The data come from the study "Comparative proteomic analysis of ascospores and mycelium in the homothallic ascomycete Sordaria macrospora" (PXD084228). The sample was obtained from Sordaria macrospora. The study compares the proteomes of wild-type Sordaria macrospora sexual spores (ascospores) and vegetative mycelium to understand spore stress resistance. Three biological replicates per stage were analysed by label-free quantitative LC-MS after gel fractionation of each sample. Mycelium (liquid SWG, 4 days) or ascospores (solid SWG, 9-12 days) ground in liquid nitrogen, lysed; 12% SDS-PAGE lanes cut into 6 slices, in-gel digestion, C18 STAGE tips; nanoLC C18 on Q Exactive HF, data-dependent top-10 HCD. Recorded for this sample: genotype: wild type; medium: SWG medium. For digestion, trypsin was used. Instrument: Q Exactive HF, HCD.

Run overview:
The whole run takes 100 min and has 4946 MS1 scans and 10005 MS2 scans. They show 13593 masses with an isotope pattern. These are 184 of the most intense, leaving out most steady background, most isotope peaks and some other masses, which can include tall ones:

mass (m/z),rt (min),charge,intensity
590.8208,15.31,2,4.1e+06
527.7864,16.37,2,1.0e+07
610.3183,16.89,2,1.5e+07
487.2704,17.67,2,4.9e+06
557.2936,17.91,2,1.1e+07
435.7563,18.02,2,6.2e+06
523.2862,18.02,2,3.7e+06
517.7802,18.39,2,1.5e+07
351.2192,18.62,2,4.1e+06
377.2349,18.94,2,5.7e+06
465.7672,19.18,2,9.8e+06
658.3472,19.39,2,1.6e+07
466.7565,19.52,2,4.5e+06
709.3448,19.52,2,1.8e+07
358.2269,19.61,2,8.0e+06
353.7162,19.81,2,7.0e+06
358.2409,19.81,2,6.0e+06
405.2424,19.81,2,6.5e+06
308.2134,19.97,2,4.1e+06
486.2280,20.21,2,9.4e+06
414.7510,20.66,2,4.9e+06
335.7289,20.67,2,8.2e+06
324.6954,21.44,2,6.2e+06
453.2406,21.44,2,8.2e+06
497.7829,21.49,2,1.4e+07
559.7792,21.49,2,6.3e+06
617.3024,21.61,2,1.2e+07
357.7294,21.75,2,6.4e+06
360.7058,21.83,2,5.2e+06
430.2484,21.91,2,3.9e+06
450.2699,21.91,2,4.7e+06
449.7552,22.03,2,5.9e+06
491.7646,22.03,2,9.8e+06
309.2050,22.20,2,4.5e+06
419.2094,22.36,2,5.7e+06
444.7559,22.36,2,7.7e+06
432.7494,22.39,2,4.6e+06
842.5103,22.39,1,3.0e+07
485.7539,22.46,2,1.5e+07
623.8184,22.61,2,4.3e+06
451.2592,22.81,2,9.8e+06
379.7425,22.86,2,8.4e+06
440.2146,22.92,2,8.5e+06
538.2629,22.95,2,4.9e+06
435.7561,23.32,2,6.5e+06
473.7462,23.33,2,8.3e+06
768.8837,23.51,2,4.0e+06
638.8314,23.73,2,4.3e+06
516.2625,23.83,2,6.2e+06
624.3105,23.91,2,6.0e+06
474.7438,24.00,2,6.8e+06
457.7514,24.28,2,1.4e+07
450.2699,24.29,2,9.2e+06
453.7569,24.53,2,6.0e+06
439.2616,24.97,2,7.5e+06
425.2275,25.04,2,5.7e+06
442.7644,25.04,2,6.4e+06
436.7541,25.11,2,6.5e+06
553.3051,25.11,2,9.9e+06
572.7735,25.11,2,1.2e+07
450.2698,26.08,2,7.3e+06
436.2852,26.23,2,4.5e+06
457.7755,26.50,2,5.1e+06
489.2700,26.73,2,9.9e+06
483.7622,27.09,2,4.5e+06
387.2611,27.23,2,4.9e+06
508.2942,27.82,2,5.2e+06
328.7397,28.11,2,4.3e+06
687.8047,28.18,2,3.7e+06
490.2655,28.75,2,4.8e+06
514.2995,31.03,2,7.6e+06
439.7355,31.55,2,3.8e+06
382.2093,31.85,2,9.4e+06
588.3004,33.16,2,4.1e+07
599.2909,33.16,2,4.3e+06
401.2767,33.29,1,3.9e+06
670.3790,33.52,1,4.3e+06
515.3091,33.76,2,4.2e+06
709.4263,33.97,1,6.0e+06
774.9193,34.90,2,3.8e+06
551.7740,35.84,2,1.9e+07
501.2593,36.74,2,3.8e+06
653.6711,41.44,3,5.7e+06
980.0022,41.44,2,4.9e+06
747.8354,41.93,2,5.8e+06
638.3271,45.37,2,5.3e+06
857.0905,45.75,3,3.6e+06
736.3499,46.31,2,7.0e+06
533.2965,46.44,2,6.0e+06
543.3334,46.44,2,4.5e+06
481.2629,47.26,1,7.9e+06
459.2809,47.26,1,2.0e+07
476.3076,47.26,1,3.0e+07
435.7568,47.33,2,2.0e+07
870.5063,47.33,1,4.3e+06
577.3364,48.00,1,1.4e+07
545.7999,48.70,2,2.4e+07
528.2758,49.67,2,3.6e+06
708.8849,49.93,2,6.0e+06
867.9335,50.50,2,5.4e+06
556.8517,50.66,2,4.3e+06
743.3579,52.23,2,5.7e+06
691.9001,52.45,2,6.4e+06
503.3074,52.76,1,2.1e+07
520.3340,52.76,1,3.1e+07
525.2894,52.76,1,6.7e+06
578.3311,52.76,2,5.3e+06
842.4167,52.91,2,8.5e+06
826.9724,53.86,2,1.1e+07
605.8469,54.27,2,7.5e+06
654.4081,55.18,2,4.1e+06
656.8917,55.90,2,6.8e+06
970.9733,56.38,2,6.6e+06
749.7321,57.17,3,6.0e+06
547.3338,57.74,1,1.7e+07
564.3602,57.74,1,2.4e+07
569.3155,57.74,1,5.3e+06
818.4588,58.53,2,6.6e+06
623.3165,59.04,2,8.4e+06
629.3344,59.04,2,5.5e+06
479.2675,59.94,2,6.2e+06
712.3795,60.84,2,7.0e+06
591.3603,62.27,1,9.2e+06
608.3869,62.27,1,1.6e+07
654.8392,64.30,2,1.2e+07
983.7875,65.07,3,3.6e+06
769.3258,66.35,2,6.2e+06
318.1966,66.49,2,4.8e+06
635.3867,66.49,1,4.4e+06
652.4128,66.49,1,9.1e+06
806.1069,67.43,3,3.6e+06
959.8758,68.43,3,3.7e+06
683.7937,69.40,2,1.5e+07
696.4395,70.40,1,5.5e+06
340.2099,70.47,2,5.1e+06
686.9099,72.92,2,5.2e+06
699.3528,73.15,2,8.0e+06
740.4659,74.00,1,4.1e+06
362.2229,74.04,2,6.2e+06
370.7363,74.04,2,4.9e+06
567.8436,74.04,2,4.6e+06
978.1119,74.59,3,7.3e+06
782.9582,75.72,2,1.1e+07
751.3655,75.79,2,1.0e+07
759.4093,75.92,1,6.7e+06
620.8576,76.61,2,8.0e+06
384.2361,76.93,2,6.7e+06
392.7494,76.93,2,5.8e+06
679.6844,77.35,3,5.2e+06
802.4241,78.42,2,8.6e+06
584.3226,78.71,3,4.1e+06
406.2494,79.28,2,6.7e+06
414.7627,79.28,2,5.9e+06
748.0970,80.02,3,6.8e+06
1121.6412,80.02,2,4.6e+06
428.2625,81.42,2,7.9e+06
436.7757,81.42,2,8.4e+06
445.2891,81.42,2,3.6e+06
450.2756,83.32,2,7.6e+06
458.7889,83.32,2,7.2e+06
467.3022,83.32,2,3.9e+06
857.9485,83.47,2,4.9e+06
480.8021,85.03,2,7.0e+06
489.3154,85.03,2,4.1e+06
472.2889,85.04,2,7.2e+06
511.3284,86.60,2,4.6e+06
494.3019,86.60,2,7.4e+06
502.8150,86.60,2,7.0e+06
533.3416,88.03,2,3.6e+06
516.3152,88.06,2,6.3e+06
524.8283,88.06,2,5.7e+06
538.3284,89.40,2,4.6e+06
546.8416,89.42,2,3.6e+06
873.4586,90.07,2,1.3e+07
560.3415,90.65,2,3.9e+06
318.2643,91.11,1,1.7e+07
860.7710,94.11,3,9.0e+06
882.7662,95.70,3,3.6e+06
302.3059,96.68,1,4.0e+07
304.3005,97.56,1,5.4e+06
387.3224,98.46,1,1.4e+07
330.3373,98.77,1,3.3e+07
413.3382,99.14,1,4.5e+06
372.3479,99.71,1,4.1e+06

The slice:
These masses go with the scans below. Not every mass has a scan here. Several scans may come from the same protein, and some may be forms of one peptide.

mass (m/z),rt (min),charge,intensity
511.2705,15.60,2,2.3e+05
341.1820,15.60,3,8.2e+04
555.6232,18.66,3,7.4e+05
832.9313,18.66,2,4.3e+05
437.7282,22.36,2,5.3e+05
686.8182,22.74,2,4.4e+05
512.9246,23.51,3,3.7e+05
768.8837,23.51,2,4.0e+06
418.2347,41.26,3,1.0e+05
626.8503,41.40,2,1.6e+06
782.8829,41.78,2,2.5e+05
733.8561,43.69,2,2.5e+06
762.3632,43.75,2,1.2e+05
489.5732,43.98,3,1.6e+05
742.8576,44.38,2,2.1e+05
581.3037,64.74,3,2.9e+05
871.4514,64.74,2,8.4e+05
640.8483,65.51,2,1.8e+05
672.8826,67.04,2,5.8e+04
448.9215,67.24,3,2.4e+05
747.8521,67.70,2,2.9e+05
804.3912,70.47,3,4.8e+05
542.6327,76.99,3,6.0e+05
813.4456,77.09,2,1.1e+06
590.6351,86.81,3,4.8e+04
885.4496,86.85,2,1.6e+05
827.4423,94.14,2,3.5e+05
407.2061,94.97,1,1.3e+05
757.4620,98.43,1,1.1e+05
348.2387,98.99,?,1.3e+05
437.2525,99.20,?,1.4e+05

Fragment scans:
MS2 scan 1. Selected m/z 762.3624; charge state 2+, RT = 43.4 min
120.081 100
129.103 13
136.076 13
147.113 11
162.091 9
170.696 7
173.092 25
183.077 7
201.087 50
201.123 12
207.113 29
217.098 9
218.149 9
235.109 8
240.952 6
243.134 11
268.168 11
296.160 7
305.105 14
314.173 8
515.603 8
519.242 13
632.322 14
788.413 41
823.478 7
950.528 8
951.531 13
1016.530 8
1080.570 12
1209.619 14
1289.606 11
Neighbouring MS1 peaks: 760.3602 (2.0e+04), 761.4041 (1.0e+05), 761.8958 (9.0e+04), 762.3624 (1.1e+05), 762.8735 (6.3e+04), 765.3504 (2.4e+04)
Peak assignments:
mz,ion
147.113,y1
218.149,y2
519.242,y4
632.322,y5
788.413,y7
1016.530,y9
1289.606,y12
235.109,b2
129.103,y1-18
201.123,y2-17
217.098,b2-18
207.113,a2
243.134,int. IE
120.081,imm. F
Peptide matches:
#1 FSSDADLGVIED(cam)AK - toss-up, 40%
#2 FSSDADLGVIE(cam)DAK - long shot, 35%
The doubt is over which residue is modified.

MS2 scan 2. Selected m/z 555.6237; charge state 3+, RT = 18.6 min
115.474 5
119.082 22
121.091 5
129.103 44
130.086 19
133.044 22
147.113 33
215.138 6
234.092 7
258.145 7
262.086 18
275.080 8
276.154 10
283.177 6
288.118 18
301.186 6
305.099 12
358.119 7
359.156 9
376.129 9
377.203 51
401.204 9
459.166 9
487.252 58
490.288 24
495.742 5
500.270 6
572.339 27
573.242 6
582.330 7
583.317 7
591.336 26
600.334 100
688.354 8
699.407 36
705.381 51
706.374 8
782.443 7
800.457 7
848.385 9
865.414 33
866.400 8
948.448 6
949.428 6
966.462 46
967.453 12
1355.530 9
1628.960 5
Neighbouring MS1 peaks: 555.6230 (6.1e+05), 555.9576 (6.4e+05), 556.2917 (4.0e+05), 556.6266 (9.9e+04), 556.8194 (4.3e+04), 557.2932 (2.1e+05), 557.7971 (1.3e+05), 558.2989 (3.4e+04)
Peak assignments:
mz,ion
147.113,y1
276.154,y2
377.203,y3
490.288,y4
591.336,y5
705.381,y6
865.414,y7
966.462,y8
301.186,b3
487.252,b5
600.334,b6
699.407,b7
800.457,b8
129.103,y1-18
130.086,y1-17
258.145,y2-18
688.354,y6-17
848.385,y7-17
948.448,y8-18
949.428,y8-17
283.177,b3-18
582.330,b6-18
583.317,b6-17
782.443,b8-18
572.339,a6
215.138,int. TI
234.092,int. TC(cam)-28
262.086,int. TC(cam)
275.080,int. C(cam)N
288.118,int. TGE
358.119,int. TC(cam)N-18
359.156,int. ATGE
376.129,int. TC(cam)N
401.204,int. TGEI
133.044,imm. C(cam)
Peptide matches:
#1 KATGEIVTC(cam)NTITEK - near certain, 99%

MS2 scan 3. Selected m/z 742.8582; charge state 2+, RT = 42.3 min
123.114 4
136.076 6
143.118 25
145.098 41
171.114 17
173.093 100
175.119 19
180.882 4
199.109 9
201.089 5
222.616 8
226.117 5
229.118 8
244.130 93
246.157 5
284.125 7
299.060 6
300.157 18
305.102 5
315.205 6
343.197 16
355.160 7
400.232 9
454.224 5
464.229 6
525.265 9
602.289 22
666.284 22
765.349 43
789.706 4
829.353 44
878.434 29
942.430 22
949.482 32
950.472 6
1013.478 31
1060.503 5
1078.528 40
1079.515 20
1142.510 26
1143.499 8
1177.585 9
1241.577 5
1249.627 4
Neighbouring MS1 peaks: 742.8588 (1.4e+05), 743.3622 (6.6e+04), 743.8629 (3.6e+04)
Peak assignments:
mz,ion
175.119,y1
246.157,y2
464.229,y4
666.284,y6
829.353,y7
942.430,y8
1013.478,y9
1142.510,y10
1241.577,y11
173.093,b2
244.130,b3
343.197,b4
400.232,y4-64
602.289,y6-64
765.349,y7-64
878.434,y8-64
1177.585,y11-64
226.117,b3-18
454.224,b5-18
525.265,b6-18
145.098,a2
315.205,a4
143.118,int. AV-28
171.114,int. AV
201.089,int. EA
229.118,int. VE
300.157,int. AVE
136.076,imm. Y
Peptide matches:
#1 TAAVEALYSDM(ox)AAR - near certain, 99%

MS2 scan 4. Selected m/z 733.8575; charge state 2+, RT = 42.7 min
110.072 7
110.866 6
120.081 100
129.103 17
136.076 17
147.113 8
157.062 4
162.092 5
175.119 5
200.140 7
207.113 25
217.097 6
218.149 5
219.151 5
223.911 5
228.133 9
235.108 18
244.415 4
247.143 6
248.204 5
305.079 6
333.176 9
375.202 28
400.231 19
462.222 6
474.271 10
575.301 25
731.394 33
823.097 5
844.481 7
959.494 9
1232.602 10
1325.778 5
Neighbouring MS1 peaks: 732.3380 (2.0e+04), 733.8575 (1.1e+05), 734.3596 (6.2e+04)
Peak assignments:
mz,ion
147.113,y1
218.149,y2
333.176,y3
462.222,y4
575.301,y5
731.394,y7
844.481,y8
959.494,y9
1232.602,y12
235.108,b2
129.103,y1-18
200.140,y2-18
217.097,b2-18
207.113,a2
120.081,imm. F
Peptide matches:
#1 FSSDADLGVIEDAK - near certain, 99%

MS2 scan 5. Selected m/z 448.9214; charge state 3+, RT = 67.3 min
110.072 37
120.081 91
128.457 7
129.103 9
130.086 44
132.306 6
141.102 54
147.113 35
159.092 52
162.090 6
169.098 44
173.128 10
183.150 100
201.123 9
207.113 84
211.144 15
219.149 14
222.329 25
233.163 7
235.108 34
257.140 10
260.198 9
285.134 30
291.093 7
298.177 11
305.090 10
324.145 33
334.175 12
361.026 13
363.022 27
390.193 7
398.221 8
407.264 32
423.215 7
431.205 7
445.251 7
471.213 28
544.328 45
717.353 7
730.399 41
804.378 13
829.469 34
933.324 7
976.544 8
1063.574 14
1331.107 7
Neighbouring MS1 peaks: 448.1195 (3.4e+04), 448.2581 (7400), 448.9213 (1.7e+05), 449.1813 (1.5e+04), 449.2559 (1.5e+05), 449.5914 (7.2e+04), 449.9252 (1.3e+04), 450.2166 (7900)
Peak assignments:
mz,ion
147.113,y1
260.198,y2
407.264,y3
544.328,y4
730.399,y5
829.469,y6
976.544,y7
1063.574,y8
169.098,b2
129.103,y1-18
130.086,y1-17
141.102,a2
173.128,int. IS-28
183.150,int. PI-28
201.123,int. IS
207.113,int. SF-28
211.144,int. PI
235.108,int. SF
257.140,int. HF-28
285.134,int. HF
298.177,int. PIS
324.145,int. WH
334.175,int. SFV
398.221,int. HFI
423.215,int. VWH
471.213,int. WHF
110.072,imm. H
120.081,imm. F
159.092,imm. W
Peptide matches:
#1 APISFVWHFIK - near certain, 99%

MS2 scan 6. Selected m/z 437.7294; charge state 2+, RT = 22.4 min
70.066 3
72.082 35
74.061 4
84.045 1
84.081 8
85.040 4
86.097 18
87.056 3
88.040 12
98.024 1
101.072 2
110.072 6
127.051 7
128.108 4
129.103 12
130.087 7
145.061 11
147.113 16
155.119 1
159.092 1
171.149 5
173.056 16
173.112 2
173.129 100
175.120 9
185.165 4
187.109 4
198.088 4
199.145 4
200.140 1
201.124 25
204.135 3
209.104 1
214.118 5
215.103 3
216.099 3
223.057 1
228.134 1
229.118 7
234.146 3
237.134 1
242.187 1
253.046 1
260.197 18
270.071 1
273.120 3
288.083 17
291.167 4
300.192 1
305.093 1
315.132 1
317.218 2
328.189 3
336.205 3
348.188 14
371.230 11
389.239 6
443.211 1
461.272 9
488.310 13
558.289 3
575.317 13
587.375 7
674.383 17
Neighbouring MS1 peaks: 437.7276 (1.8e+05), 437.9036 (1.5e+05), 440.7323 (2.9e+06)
Peak assignments:
mz,ion
147.113,y1
260.197,y2
389.239,y3
488.310,y4
587.375,y5
173.056,b2
288.083,b3
129.103,y1-18
130.087,y1-17
242.187,y2-18
371.230,y3-18
270.071,b3-18
88.040,a1
145.061,a2
328.189,int. VVE
443.211,int. DVVE
72.082,imm. V
84.045,imm. E-18
84.081,imm. K-17
86.097,imm. L/I
Peptide matches:
#1 DGDVVELK - near certain, 99%

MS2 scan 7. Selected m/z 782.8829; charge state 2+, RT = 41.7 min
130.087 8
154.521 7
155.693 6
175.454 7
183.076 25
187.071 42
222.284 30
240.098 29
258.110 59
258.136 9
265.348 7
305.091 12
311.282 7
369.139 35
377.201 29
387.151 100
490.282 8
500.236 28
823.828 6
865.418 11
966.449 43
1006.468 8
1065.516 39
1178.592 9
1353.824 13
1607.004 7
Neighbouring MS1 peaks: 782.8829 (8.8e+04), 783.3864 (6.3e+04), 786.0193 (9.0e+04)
Compared with scan 2, the neutral mass is about 100.10 Da lighter. Shared peaks include scan 2's y3, y4, y7 and y8. Shifted by that mass: scan 2's b5 to 387.151 (b4 here), b6 to 500.236 (b5 here).
Peak assignments:
mz,ion
377.201,y3
490.282,y4
865.418,y7
966.449,y8
1065.516,y9
1178.592,y10
258.110,b3
387.151,b4
500.236,b5
130.087,y1-17
183.076,b2-18
240.098,b3-18
369.139,b4-18
187.071,int. GE
Peptide matches:
#1 (fo)-ATGEIVTC(cam)NTITEK - very likely, 85%

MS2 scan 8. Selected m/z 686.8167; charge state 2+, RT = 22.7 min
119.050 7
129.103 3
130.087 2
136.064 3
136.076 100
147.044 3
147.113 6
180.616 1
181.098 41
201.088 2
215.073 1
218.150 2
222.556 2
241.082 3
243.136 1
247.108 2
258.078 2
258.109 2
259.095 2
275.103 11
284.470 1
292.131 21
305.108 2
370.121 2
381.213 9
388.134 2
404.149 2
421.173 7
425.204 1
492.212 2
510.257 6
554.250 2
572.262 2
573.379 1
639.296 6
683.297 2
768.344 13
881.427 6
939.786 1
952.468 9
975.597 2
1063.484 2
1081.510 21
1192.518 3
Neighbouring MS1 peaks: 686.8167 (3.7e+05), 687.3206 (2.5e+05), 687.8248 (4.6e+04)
Peak assignments:
mz,ion
147.113,y1
218.150,y2
381.213,y3
510.257,y4
639.296,y5
768.344,y6
881.427,y7
952.468,y8
1081.510,y9
292.131,b2
421.173,b3
492.212,b4
129.103,y1-18
130.087,y1-17
1063.484,y9-18
275.103,b2-17
404.149,b3-17
201.088,int. EA
241.082,int. EE-18
243.136,int. IE
258.109,int. QE
259.095,int. EE
388.134,int. EEE
136.076,imm. Y
Peptide matches:
#1 YQEAIEEEYAK - near certain, 99%

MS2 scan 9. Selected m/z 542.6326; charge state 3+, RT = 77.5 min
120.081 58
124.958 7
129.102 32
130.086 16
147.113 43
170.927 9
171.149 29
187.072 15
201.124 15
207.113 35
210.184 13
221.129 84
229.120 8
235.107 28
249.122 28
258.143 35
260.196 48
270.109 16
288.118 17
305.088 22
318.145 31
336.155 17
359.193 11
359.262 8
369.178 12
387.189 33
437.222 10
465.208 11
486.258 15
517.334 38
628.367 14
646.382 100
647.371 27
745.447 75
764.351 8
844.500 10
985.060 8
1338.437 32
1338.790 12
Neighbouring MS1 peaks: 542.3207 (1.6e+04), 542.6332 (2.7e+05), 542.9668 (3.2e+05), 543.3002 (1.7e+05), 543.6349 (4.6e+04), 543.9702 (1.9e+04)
Peak assignments:
mz,ion
147.113,y1
260.196,y2
359.262,y3
517.334,y5
646.382,y6
745.447,y7
844.500,y8
249.122,b2
336.155,b3
129.102,y1-18
130.086,y1-17
628.367,y6-18
318.145,b3-18
465.208,b4-18
764.351,b7-18
221.129,a2
187.072,int. GE
201.124,int. EV-28
207.113,int. FS-28
229.120,int. EV
235.107,int. FS
258.143,int. SAV
270.109,int. ESA-18
288.118,int. ESA
387.189,int. VESA
120.081,imm. F
Peptide matches:
#1 TFSFIGEVVESAVIK - near certain, 99%

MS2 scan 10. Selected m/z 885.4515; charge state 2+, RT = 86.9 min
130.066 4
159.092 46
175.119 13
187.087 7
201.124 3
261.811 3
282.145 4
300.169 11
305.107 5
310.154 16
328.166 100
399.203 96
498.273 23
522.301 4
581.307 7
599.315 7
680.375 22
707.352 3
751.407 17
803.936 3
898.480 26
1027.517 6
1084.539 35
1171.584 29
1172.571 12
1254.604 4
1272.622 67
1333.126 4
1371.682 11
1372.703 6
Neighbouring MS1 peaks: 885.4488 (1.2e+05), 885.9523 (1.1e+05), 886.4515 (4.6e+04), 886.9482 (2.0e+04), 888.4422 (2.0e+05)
Peak assignments:
mz,ion
175.119,y1
522.301,y4
680.375,y6
751.407,y7
898.480,y8
1027.517,y9
1084.539,y10
1171.584,y11
1272.622,y12
1371.682,y13
328.166,b2
399.203,b3
498.273,b4
599.315,b5
1254.604,y12-18
310.154,b2-18
581.307,b5-18
300.169,a2
201.124,int. VT
159.092,imm. W
Peptide matches:
#1 (fo)-LWAVTSGEFAGTTFVR - very likely, 90%

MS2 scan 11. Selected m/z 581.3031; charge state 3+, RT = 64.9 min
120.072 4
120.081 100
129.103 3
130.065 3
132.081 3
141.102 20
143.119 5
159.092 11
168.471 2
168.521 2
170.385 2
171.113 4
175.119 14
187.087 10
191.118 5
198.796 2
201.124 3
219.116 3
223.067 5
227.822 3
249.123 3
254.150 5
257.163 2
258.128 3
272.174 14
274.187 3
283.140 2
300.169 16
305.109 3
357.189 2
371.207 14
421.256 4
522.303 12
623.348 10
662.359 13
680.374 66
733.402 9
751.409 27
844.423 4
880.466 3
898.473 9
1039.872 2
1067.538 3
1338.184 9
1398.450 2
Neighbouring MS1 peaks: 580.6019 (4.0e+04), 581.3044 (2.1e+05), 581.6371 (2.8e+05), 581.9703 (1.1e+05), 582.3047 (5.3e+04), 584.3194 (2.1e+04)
Relative to scan 10, this peptide measures about 28.00 Da lighter. The peaks in common include scan 10's y1, y4, y6, y7 and y8. Shifted by that mass: that scan's b2 to 300.169, b3 to 371.207.
Peak assignments:
mz,ion
175.119,y1
274.187,y2
421.256,y3
522.303,y4
623.348,y5
680.374,y6
751.409,y7
898.473,y8
300.169,b2
371.207,b3
844.423,b8
257.163,y2-17
662.359,y6-18
733.402,y7-18
880.466,y8-18
272.174,a2
143.119,int. AV-28
171.113,int. AV
201.124,int. VT
249.123,int. TF
357.189,int. WAV
120.081,imm. F
159.092,imm. W
Peptide matches:
#1 LWAVTSGEFAGTTFVR - near certain, 99%

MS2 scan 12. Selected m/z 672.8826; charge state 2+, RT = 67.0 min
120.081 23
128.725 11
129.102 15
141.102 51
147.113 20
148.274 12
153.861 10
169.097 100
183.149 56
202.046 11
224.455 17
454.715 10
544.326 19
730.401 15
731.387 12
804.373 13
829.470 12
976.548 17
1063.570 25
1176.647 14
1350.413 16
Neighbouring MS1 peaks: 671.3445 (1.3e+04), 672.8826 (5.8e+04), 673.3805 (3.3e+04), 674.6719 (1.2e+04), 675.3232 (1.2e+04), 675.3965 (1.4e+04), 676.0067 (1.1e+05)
Same neutral mass as scan 5, at another charge and at about the same time. Recurring here: that scan's b2, y1, y4, y5, y6, y7 and y8.
Peak assignments:
mz,ion
147.113,y1
544.326,y4
730.401,y5
829.470,y6
976.548,y7
1063.570,y8
1176.647,y9
169.097,b2
129.102,y1-18
141.102,a2
120.081,imm. F
Peptide matches:
#1 APISFVWHFIK - very likely, 90%

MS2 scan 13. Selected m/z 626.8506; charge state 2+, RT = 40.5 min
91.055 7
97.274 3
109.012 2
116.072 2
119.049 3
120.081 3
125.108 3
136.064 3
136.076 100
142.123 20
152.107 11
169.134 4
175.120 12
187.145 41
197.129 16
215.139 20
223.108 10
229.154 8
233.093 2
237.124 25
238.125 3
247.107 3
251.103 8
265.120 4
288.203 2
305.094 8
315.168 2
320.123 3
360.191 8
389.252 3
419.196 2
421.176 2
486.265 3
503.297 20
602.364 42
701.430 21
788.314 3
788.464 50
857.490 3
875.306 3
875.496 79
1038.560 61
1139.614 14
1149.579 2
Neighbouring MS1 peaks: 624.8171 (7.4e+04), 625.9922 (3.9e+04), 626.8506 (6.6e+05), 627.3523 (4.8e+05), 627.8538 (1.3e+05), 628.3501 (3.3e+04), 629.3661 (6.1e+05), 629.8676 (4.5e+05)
Peak assignments:
mz,ion
175.120,y1
288.203,y2
389.252,y3
503.297,y4
602.364,y5
701.430,y6
788.464,y7
875.496,y8
1038.560,y9
1139.614,y10
215.139,b2
486.265,y4-17
857.490,y8-18
197.129,b2-18
360.191,b3-18
187.145,a2
223.108,int. YS-28
233.093,int. YS-18
237.124,int. TY-28
247.107,int. TY-18
251.103,int. YS
265.120,int. TY
315.168,int. VNT
136.076,imm. Y
Peptide matches:
#1 LTYSSVVNTIR - near certain, 99%

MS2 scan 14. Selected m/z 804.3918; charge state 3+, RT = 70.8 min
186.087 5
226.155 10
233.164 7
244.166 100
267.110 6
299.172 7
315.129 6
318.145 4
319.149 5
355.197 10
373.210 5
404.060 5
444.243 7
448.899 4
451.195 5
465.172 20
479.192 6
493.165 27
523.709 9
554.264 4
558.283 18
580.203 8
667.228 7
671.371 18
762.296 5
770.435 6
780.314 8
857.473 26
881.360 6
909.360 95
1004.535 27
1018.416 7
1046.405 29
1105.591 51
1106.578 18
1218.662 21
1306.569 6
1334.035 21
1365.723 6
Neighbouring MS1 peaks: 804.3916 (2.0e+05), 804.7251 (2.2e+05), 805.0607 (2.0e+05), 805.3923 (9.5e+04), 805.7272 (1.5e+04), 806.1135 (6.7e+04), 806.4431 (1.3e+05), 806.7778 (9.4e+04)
Peak assignments:
mz,ion
244.166,y2
373.210,y3
444.243,y4
558.283,y5
671.371,y6
770.435,y7
857.473,y8
1004.535,y9
1105.591,y10
1218.662,y11
1365.723,y12
493.165,b4
580.203,b5
667.228,b6
780.314,b7
909.360,b8
1046.405,b9
523.709,b9(2+)
1306.569,b11
226.155,y2-18
355.197,y3-18
762.296,b7-18
465.172,a4
881.360,a8
1018.416,a9
186.087,int. NA
267.110,int. EH
299.172,int. INA
315.129,int. NAE
Peptide matches:
#1 (pyro)-QDEHSSLEHFITFSVINAEPK - near certain, 99%

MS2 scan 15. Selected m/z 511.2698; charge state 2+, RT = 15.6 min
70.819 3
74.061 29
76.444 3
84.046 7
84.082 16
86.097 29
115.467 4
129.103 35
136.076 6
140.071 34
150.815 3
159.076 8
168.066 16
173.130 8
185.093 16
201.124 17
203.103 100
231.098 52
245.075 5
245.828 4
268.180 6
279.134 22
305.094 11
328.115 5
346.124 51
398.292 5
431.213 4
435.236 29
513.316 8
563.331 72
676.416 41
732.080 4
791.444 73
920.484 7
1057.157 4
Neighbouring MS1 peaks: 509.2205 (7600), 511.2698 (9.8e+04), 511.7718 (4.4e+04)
Peak assignments:
mz,ion
279.134,y2
435.236,y3
563.331,y4
676.416,y5
791.444,y6
920.484,y7
231.098,b2
346.124,b3
328.115,b3-18
74.061,a1
203.103,a2
245.075,int. ED
513.316,int. DIKR
84.046,imm. E-18
84.082,imm. K-17
86.097,imm. L/I
136.076,imm. Y
Peptide matches:
#1 TEDIKRPY - near certain, 99%

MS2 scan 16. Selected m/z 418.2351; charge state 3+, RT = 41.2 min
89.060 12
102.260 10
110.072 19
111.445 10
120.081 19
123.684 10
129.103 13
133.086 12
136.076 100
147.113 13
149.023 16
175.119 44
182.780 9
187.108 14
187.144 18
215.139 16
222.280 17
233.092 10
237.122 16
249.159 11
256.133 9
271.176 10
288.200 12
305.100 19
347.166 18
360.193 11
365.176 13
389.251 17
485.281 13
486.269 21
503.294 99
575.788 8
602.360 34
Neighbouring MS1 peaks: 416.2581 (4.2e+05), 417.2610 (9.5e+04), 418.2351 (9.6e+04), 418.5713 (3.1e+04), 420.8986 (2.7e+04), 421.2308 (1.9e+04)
The same neutral mass as scan 13, in a different charge state. Recurring here: that scan's b2, y1, y2, y3, y4 and y5.
Peak assignments:
mz,ion
175.119,y1
288.200,y2
389.251,y3
503.294,y4
602.360,y5
215.139,b2
271.176,y2-17
485.281,y4-18
486.269,y4-17
360.193,b3-18
187.144,a2
187.108,int. SV
136.076,imm. Y
Peptide matches:
#1 LTYSSVVNTIR - near certain, 99%

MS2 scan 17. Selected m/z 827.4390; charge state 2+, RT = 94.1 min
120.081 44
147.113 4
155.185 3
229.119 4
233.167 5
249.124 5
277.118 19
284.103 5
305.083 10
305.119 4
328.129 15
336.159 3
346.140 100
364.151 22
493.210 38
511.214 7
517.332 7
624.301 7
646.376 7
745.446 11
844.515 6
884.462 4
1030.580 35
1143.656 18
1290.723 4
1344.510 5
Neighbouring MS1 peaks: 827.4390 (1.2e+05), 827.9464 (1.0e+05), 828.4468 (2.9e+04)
Compared with scan 9, this peptide measures about 27.99 Da heavier. Recurring here: scan 9's y1, y5, y6, y7 and y8. Shifted by that mass: that scan's b3 to 364.151.
Peak assignments:
mz,ion
147.113,y1
517.332,y5
646.376,y6
745.446,y7
844.515,y8
1030.580,y10
1143.656,y11
1290.723,y12
277.118,b2
364.151,b3
511.214,b4
624.301,b5
346.140,b3-18
493.210,b4-18
249.124,a2
336.159,a3
229.119,int. EV
120.081,imm. F
Peptide matches:
#1 (fo)-TFSFIGEVVESAVIK - very likely, 85%

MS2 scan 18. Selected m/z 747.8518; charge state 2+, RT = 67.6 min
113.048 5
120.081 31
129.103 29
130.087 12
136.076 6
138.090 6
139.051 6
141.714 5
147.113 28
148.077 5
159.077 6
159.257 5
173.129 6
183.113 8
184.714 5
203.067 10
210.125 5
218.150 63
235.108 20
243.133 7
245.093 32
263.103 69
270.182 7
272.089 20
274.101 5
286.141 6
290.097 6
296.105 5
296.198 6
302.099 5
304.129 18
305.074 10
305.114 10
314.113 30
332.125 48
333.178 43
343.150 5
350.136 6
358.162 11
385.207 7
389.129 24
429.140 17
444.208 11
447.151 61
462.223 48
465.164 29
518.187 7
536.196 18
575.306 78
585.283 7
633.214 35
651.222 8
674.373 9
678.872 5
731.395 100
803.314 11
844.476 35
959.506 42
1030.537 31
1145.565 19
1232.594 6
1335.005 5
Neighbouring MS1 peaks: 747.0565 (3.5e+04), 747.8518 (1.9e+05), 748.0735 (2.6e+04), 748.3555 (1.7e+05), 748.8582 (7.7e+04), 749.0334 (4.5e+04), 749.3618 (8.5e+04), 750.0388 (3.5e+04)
Relative to scan 4, this peptide measures about 27.99 Da heavier. Shared peaks include that scan's y2, y3, y4, y5, y7, y8, y9 and y12. Moved by the same mass: scan 4's b2 to 263.103.
Peak assignments:
mz,ion
147.113,y1
218.150,y2
333.178,y3
462.223,y4
575.306,y5
674.373,y6
731.395,y7
844.476,y8
959.506,y9
1030.537,y10
1145.565,y11
1232.594,y12
263.103,b2
350.136,b3
465.164,b4
536.196,b5
651.222,b6
129.103,y1-18
130.087,y1-17
444.208,y4-18
245.093,b2-18
332.125,b3-18
447.151,b4-18
518.187,b5-18
633.214,b6-18
803.314,b8-18
148.077,a1
235.108,a2
203.067,int. SD
243.133,int. IE
270.182,int. LGV
272.089,int. SSD-18
274.101,int. SDA
286.141,int. DLG
290.097,int. SSD
302.099,int. DAD
358.162,int. IED
385.207,int. DLGV
389.129,int. SDAD
120.081,imm. F
Peptide matches:
#1 (fo)-FSSDADLGVIEDAK - likely, 80%
#2 FS(fo)SDADLGVIEDAK - long shot, 5%
The doubt is over which residue is modified.

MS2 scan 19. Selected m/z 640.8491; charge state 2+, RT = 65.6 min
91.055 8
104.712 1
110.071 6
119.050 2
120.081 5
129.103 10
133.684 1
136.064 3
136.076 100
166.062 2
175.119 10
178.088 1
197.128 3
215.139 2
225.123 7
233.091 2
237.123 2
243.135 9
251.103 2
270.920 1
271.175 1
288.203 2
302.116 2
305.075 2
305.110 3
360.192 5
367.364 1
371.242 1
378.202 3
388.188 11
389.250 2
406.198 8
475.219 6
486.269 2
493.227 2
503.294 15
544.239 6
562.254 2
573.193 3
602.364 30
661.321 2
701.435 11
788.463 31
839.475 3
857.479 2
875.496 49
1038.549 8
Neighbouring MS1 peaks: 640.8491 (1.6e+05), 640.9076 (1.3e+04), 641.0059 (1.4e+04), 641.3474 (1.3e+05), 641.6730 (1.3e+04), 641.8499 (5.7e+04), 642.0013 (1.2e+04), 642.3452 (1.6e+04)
Relative to scan 13, this peptide measures about 28.00 Da heavier. Recurring here: scan 13's y2, y3, y4, y5, y6, y7, y8 and y9. Shifted by that mass: that scan's b2 to 243.135.
Peak assignments:
mz,ion
175.119,y1
288.203,y2
389.250,y3
503.294,y4
602.364,y5
701.435,y6
788.463,y7
875.496,y8
1038.549,y9
243.135,b2
406.198,b3
493.227,b4
271.175,y2-17
371.242,y3-18
486.269,y4-17
857.479,y8-18
225.123,b2-18
388.188,b3-18
475.219,b4-18
562.254,b5-18
661.321,b6-18
215.139,a2
378.202,a3
233.091,int. YS-18
251.103,int. YS
136.076,imm. Y
Peptide matches:
#1 (fo)-LTYSSVVNTIR - very likely, 85%

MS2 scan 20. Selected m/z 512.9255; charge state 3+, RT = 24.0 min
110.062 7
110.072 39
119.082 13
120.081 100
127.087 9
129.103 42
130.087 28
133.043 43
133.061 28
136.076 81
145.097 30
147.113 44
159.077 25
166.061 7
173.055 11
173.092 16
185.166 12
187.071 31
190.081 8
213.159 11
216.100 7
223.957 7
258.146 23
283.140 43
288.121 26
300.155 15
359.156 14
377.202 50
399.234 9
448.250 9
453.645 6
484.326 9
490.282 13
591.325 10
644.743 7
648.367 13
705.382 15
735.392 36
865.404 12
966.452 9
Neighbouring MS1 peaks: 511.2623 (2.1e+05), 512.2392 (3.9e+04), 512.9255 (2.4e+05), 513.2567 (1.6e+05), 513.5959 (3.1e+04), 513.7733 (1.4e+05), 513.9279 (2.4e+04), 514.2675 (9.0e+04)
Relative to scan 7, the neutral mass is about 28.00 Da lighter. Recurring here: that scan's y3, y4, y7 and y8. Shifted by that mass: that scan's b4 to 359.156.
Peak assignments:
mz,ion
147.113,y1
377.202,y3
490.282,y4
591.325,y5
705.382,y6
865.404,y7
966.452,y8
173.092,b2
359.156,b4
129.103,y1-18
130.087,y1-17
258.146,y2-18
145.097,a2
288.121,int. TGE
300.155,int. GEI
133.043,imm. C(cam)
Peptide matches:
#1 ATGEIVTC(cam)NTITEK - near certain, 99%

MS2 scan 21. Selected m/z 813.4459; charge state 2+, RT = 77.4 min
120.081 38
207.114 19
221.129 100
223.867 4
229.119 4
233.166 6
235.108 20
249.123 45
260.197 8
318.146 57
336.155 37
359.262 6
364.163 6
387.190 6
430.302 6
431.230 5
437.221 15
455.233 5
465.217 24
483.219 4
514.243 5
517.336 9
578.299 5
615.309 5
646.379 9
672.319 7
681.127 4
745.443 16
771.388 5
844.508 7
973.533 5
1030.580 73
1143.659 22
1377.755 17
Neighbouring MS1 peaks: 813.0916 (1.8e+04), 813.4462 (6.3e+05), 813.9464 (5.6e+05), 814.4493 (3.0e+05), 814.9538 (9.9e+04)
The same neutral mass as scan 9, at another charge and at about the same time. The peaks in common include that scan's b2, b3, y2, y3, y5, y6, y7 and y8.
Peak assignments:
mz,ion
260.197,y2
359.262,y3
430.302,y4
517.336,y5
646.379,y6
745.443,y7
844.508,y8
1030.580,y10
1143.659,y11
1377.755,y13
249.123,b2
336.155,b3
483.219,b4
318.146,b3-18
465.217,b4-18
578.299,b5-18
221.129,a2
207.114,int. FS-28
229.119,int. EV
235.108,int. FS
387.190,int. VESA
120.081,imm. F
Peptide matches:
#1 TFSFIGEVVESAVIK - near certain, 99%

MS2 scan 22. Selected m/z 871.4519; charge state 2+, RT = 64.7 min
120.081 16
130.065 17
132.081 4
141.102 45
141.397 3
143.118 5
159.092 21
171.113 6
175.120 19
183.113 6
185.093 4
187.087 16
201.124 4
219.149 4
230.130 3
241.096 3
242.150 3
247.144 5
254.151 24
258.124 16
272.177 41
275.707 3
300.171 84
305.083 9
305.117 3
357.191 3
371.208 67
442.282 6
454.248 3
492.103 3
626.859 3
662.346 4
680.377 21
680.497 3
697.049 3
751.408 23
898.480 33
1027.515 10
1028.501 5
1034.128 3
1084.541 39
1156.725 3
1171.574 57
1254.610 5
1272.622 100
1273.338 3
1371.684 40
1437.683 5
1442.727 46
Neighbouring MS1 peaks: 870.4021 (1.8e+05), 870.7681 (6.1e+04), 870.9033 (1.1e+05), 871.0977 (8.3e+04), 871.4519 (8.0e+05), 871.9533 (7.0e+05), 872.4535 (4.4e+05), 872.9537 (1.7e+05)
The same neutral mass as scan 11, in a different charge state and at about the same time. Recurring here: that scan's b2, b3, y1, y6, y7 and y8.
Peak assignments:
mz,ion
175.120,y1
680.377,y6
751.408,y7
898.480,y8
1027.515,y9
1084.541,y10
1171.574,y11
1272.622,y12
1371.684,y13
1442.727,y14
300.171,b2
371.208,b3
1254.610,y12-18
272.177,a2
143.118,int. AV-28
171.113,int. AV
183.113,int. VT-18
201.124,int. VT
219.149,int. FV-28
230.130,int. WA-28
247.144,int. FV
258.124,int. WA
357.191,int. WAV
120.081,imm. F
159.092,imm. W
Peptide matches:
#1 LWAVTSGEFAGTTFVR - near certain, 99%

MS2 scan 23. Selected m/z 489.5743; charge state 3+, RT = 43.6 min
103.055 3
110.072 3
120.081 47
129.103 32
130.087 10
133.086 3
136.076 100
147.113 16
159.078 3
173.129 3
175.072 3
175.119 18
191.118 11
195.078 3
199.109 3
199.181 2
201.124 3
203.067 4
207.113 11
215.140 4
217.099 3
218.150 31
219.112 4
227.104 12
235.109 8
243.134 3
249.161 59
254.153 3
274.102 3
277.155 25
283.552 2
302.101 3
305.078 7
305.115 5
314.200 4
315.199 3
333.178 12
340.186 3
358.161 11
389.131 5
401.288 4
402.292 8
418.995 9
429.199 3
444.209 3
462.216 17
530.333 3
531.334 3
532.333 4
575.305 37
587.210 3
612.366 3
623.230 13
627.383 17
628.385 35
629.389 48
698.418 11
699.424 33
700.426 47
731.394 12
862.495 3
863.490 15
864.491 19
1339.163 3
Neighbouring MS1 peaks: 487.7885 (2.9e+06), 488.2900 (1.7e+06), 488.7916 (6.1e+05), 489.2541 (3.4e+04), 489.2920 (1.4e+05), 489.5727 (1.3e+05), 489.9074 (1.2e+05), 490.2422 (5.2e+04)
The same neutral mass as scan 4, in a different charge state. Recurring here: scan 4's b2, y1, y2, y3, y4, y5 and y7.
Peak assignments:
mz,ion
147.113,y1
218.150,y2
333.178,y3
462.216,y4
575.305,y5
731.394,y7
235.109,b2
623.230,b6
129.103,y1-18
130.087,y1-17
201.124,y2-17
444.209,y4-18
217.099,b2-18
207.113,a2
274.102,int. SDA
302.101,int. DAD
358.161,int. IED
389.131,int. SDAD
429.199,int. IEDA
120.081,imm. F
Peptide matches:
#1 FSSDADLGVIEDAK - near certain, 99%

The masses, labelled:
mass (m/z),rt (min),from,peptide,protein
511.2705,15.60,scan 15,TEDIKRPY,60S ribosomal protein L20 (A0A8S8ZD50)
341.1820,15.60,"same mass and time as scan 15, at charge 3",TEDIKRPY,60S ribosomal protein L20 (A0A8S8ZD50)
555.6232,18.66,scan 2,KATGEIVTC(cam)NTITEK,60S ribosomal protein L20 (A0A8S8ZD50)
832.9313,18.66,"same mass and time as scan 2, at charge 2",KATGEIVTC(cam)NTITEK,60S ribosomal protein L20 (A0A8S8ZD50)
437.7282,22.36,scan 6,DGDVVELK,Bet v1-like protein (A0A8S8ZYQ9)
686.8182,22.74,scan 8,YQEAIEEEYAK,RPEL repeat protein (A0A8S8ZGV9)
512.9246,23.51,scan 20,ATGEIVTC(cam)NTITEK,60S ribosomal protein L20 (A0A8S8ZD50)
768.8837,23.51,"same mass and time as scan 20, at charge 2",ATGEIVTC(cam)NTITEK,60S ribosomal protein L20 (A0A8S8ZD50)
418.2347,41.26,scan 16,LTYSSVVNTIR,Bet v1-like protein (A0A8S8ZYQ9)
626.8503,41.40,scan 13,LTYSSVVNTIR,Bet v1-like protein (A0A8S8ZYQ9)
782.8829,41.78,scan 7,(fo)-ATGEIVTC(cam)NTITEK,60S ribosomal protein L20 (A0A8S8ZD50)
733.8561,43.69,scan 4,FSSDADLGVIEDAK,Bet v1-like protein (A0A8S8ZYQ9)
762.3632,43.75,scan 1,FSSDADLGVIED(cam)AK (only a guess),"Bet v1-like protein (A0A8S8ZYQ9), if the peptide is right"
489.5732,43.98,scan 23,FSSDADLGVIEDAK,Bet v1-like protein (A0A8S8ZYQ9)
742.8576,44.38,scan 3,TAAVEALYSDM(ox)AAR,60S ribosomal protein L20 (A0A8S8ZD50)
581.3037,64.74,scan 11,LWAVTSGEFAGTTFVR,Bet v1-like protein (A0A8S8ZYQ9)
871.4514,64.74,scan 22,LWAVTSGEFAGTTFVR,Bet v1-like protein (A0A8S8ZYQ9)
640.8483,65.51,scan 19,(fo)-LTYSSVVNTIR,Bet v1-like protein (A0A8S8ZYQ9)
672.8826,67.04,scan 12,APISFVWHFIK,Bet v1-like protein (A0A8S8ZYQ9)
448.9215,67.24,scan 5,APISFVWHFIK,Bet v1-like protein (A0A8S8ZYQ9)
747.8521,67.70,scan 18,(fo)-FSSDADLGVIEDAK (site uncertain),Bet v1-like protein (A0A8S8ZYQ9)
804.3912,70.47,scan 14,(pyro)-QDEHSSLEHFITFSVINAEPK,Bet v1-like protein (A0A8S8ZYQ9)
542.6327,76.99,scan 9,TFSFIGEVVESAVIK,Bet v1-like protein (A0A8S8ZYQ9)
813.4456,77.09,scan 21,TFSFIGEVVESAVIK,Bet v1-like protein (A0A8S8ZYQ9)
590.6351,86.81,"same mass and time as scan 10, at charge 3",(fo)-LWAVTSGEFAGTTFVR,Bet v1-like protein (A0A8S8ZYQ9)
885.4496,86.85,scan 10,(fo)-LWAVTSGEFAGTTFVR,Bet v1-like protein (A0A8S8ZYQ9)
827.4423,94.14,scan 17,(fo)-TFSFIGEVVESAVIK,Bet v1-like protein (A0A8S8ZYQ9)
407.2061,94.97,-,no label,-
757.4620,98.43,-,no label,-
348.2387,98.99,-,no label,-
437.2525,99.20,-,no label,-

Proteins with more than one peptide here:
- Scans 2, 3, 7, 15 and 20: 4 peptides of 60S ribosomal protein L20 (SMACR_04642, A0A8S8ZD50). These scans cover residues 27-41, 74-87 and 106-113 of its 148 residues.
- Scans 4, 5, 6, 9, 10, 11, 12, 13, 14, 16, 17, 18, 19, 21, 22 and 23: 7 peptides of Bet v1-like protein (SMACR_00808, A0A8S8ZYQ9). These scans cover residues 7-32, 65-120 and 125-138 of its 160 residues. Scan 1 may belong here too.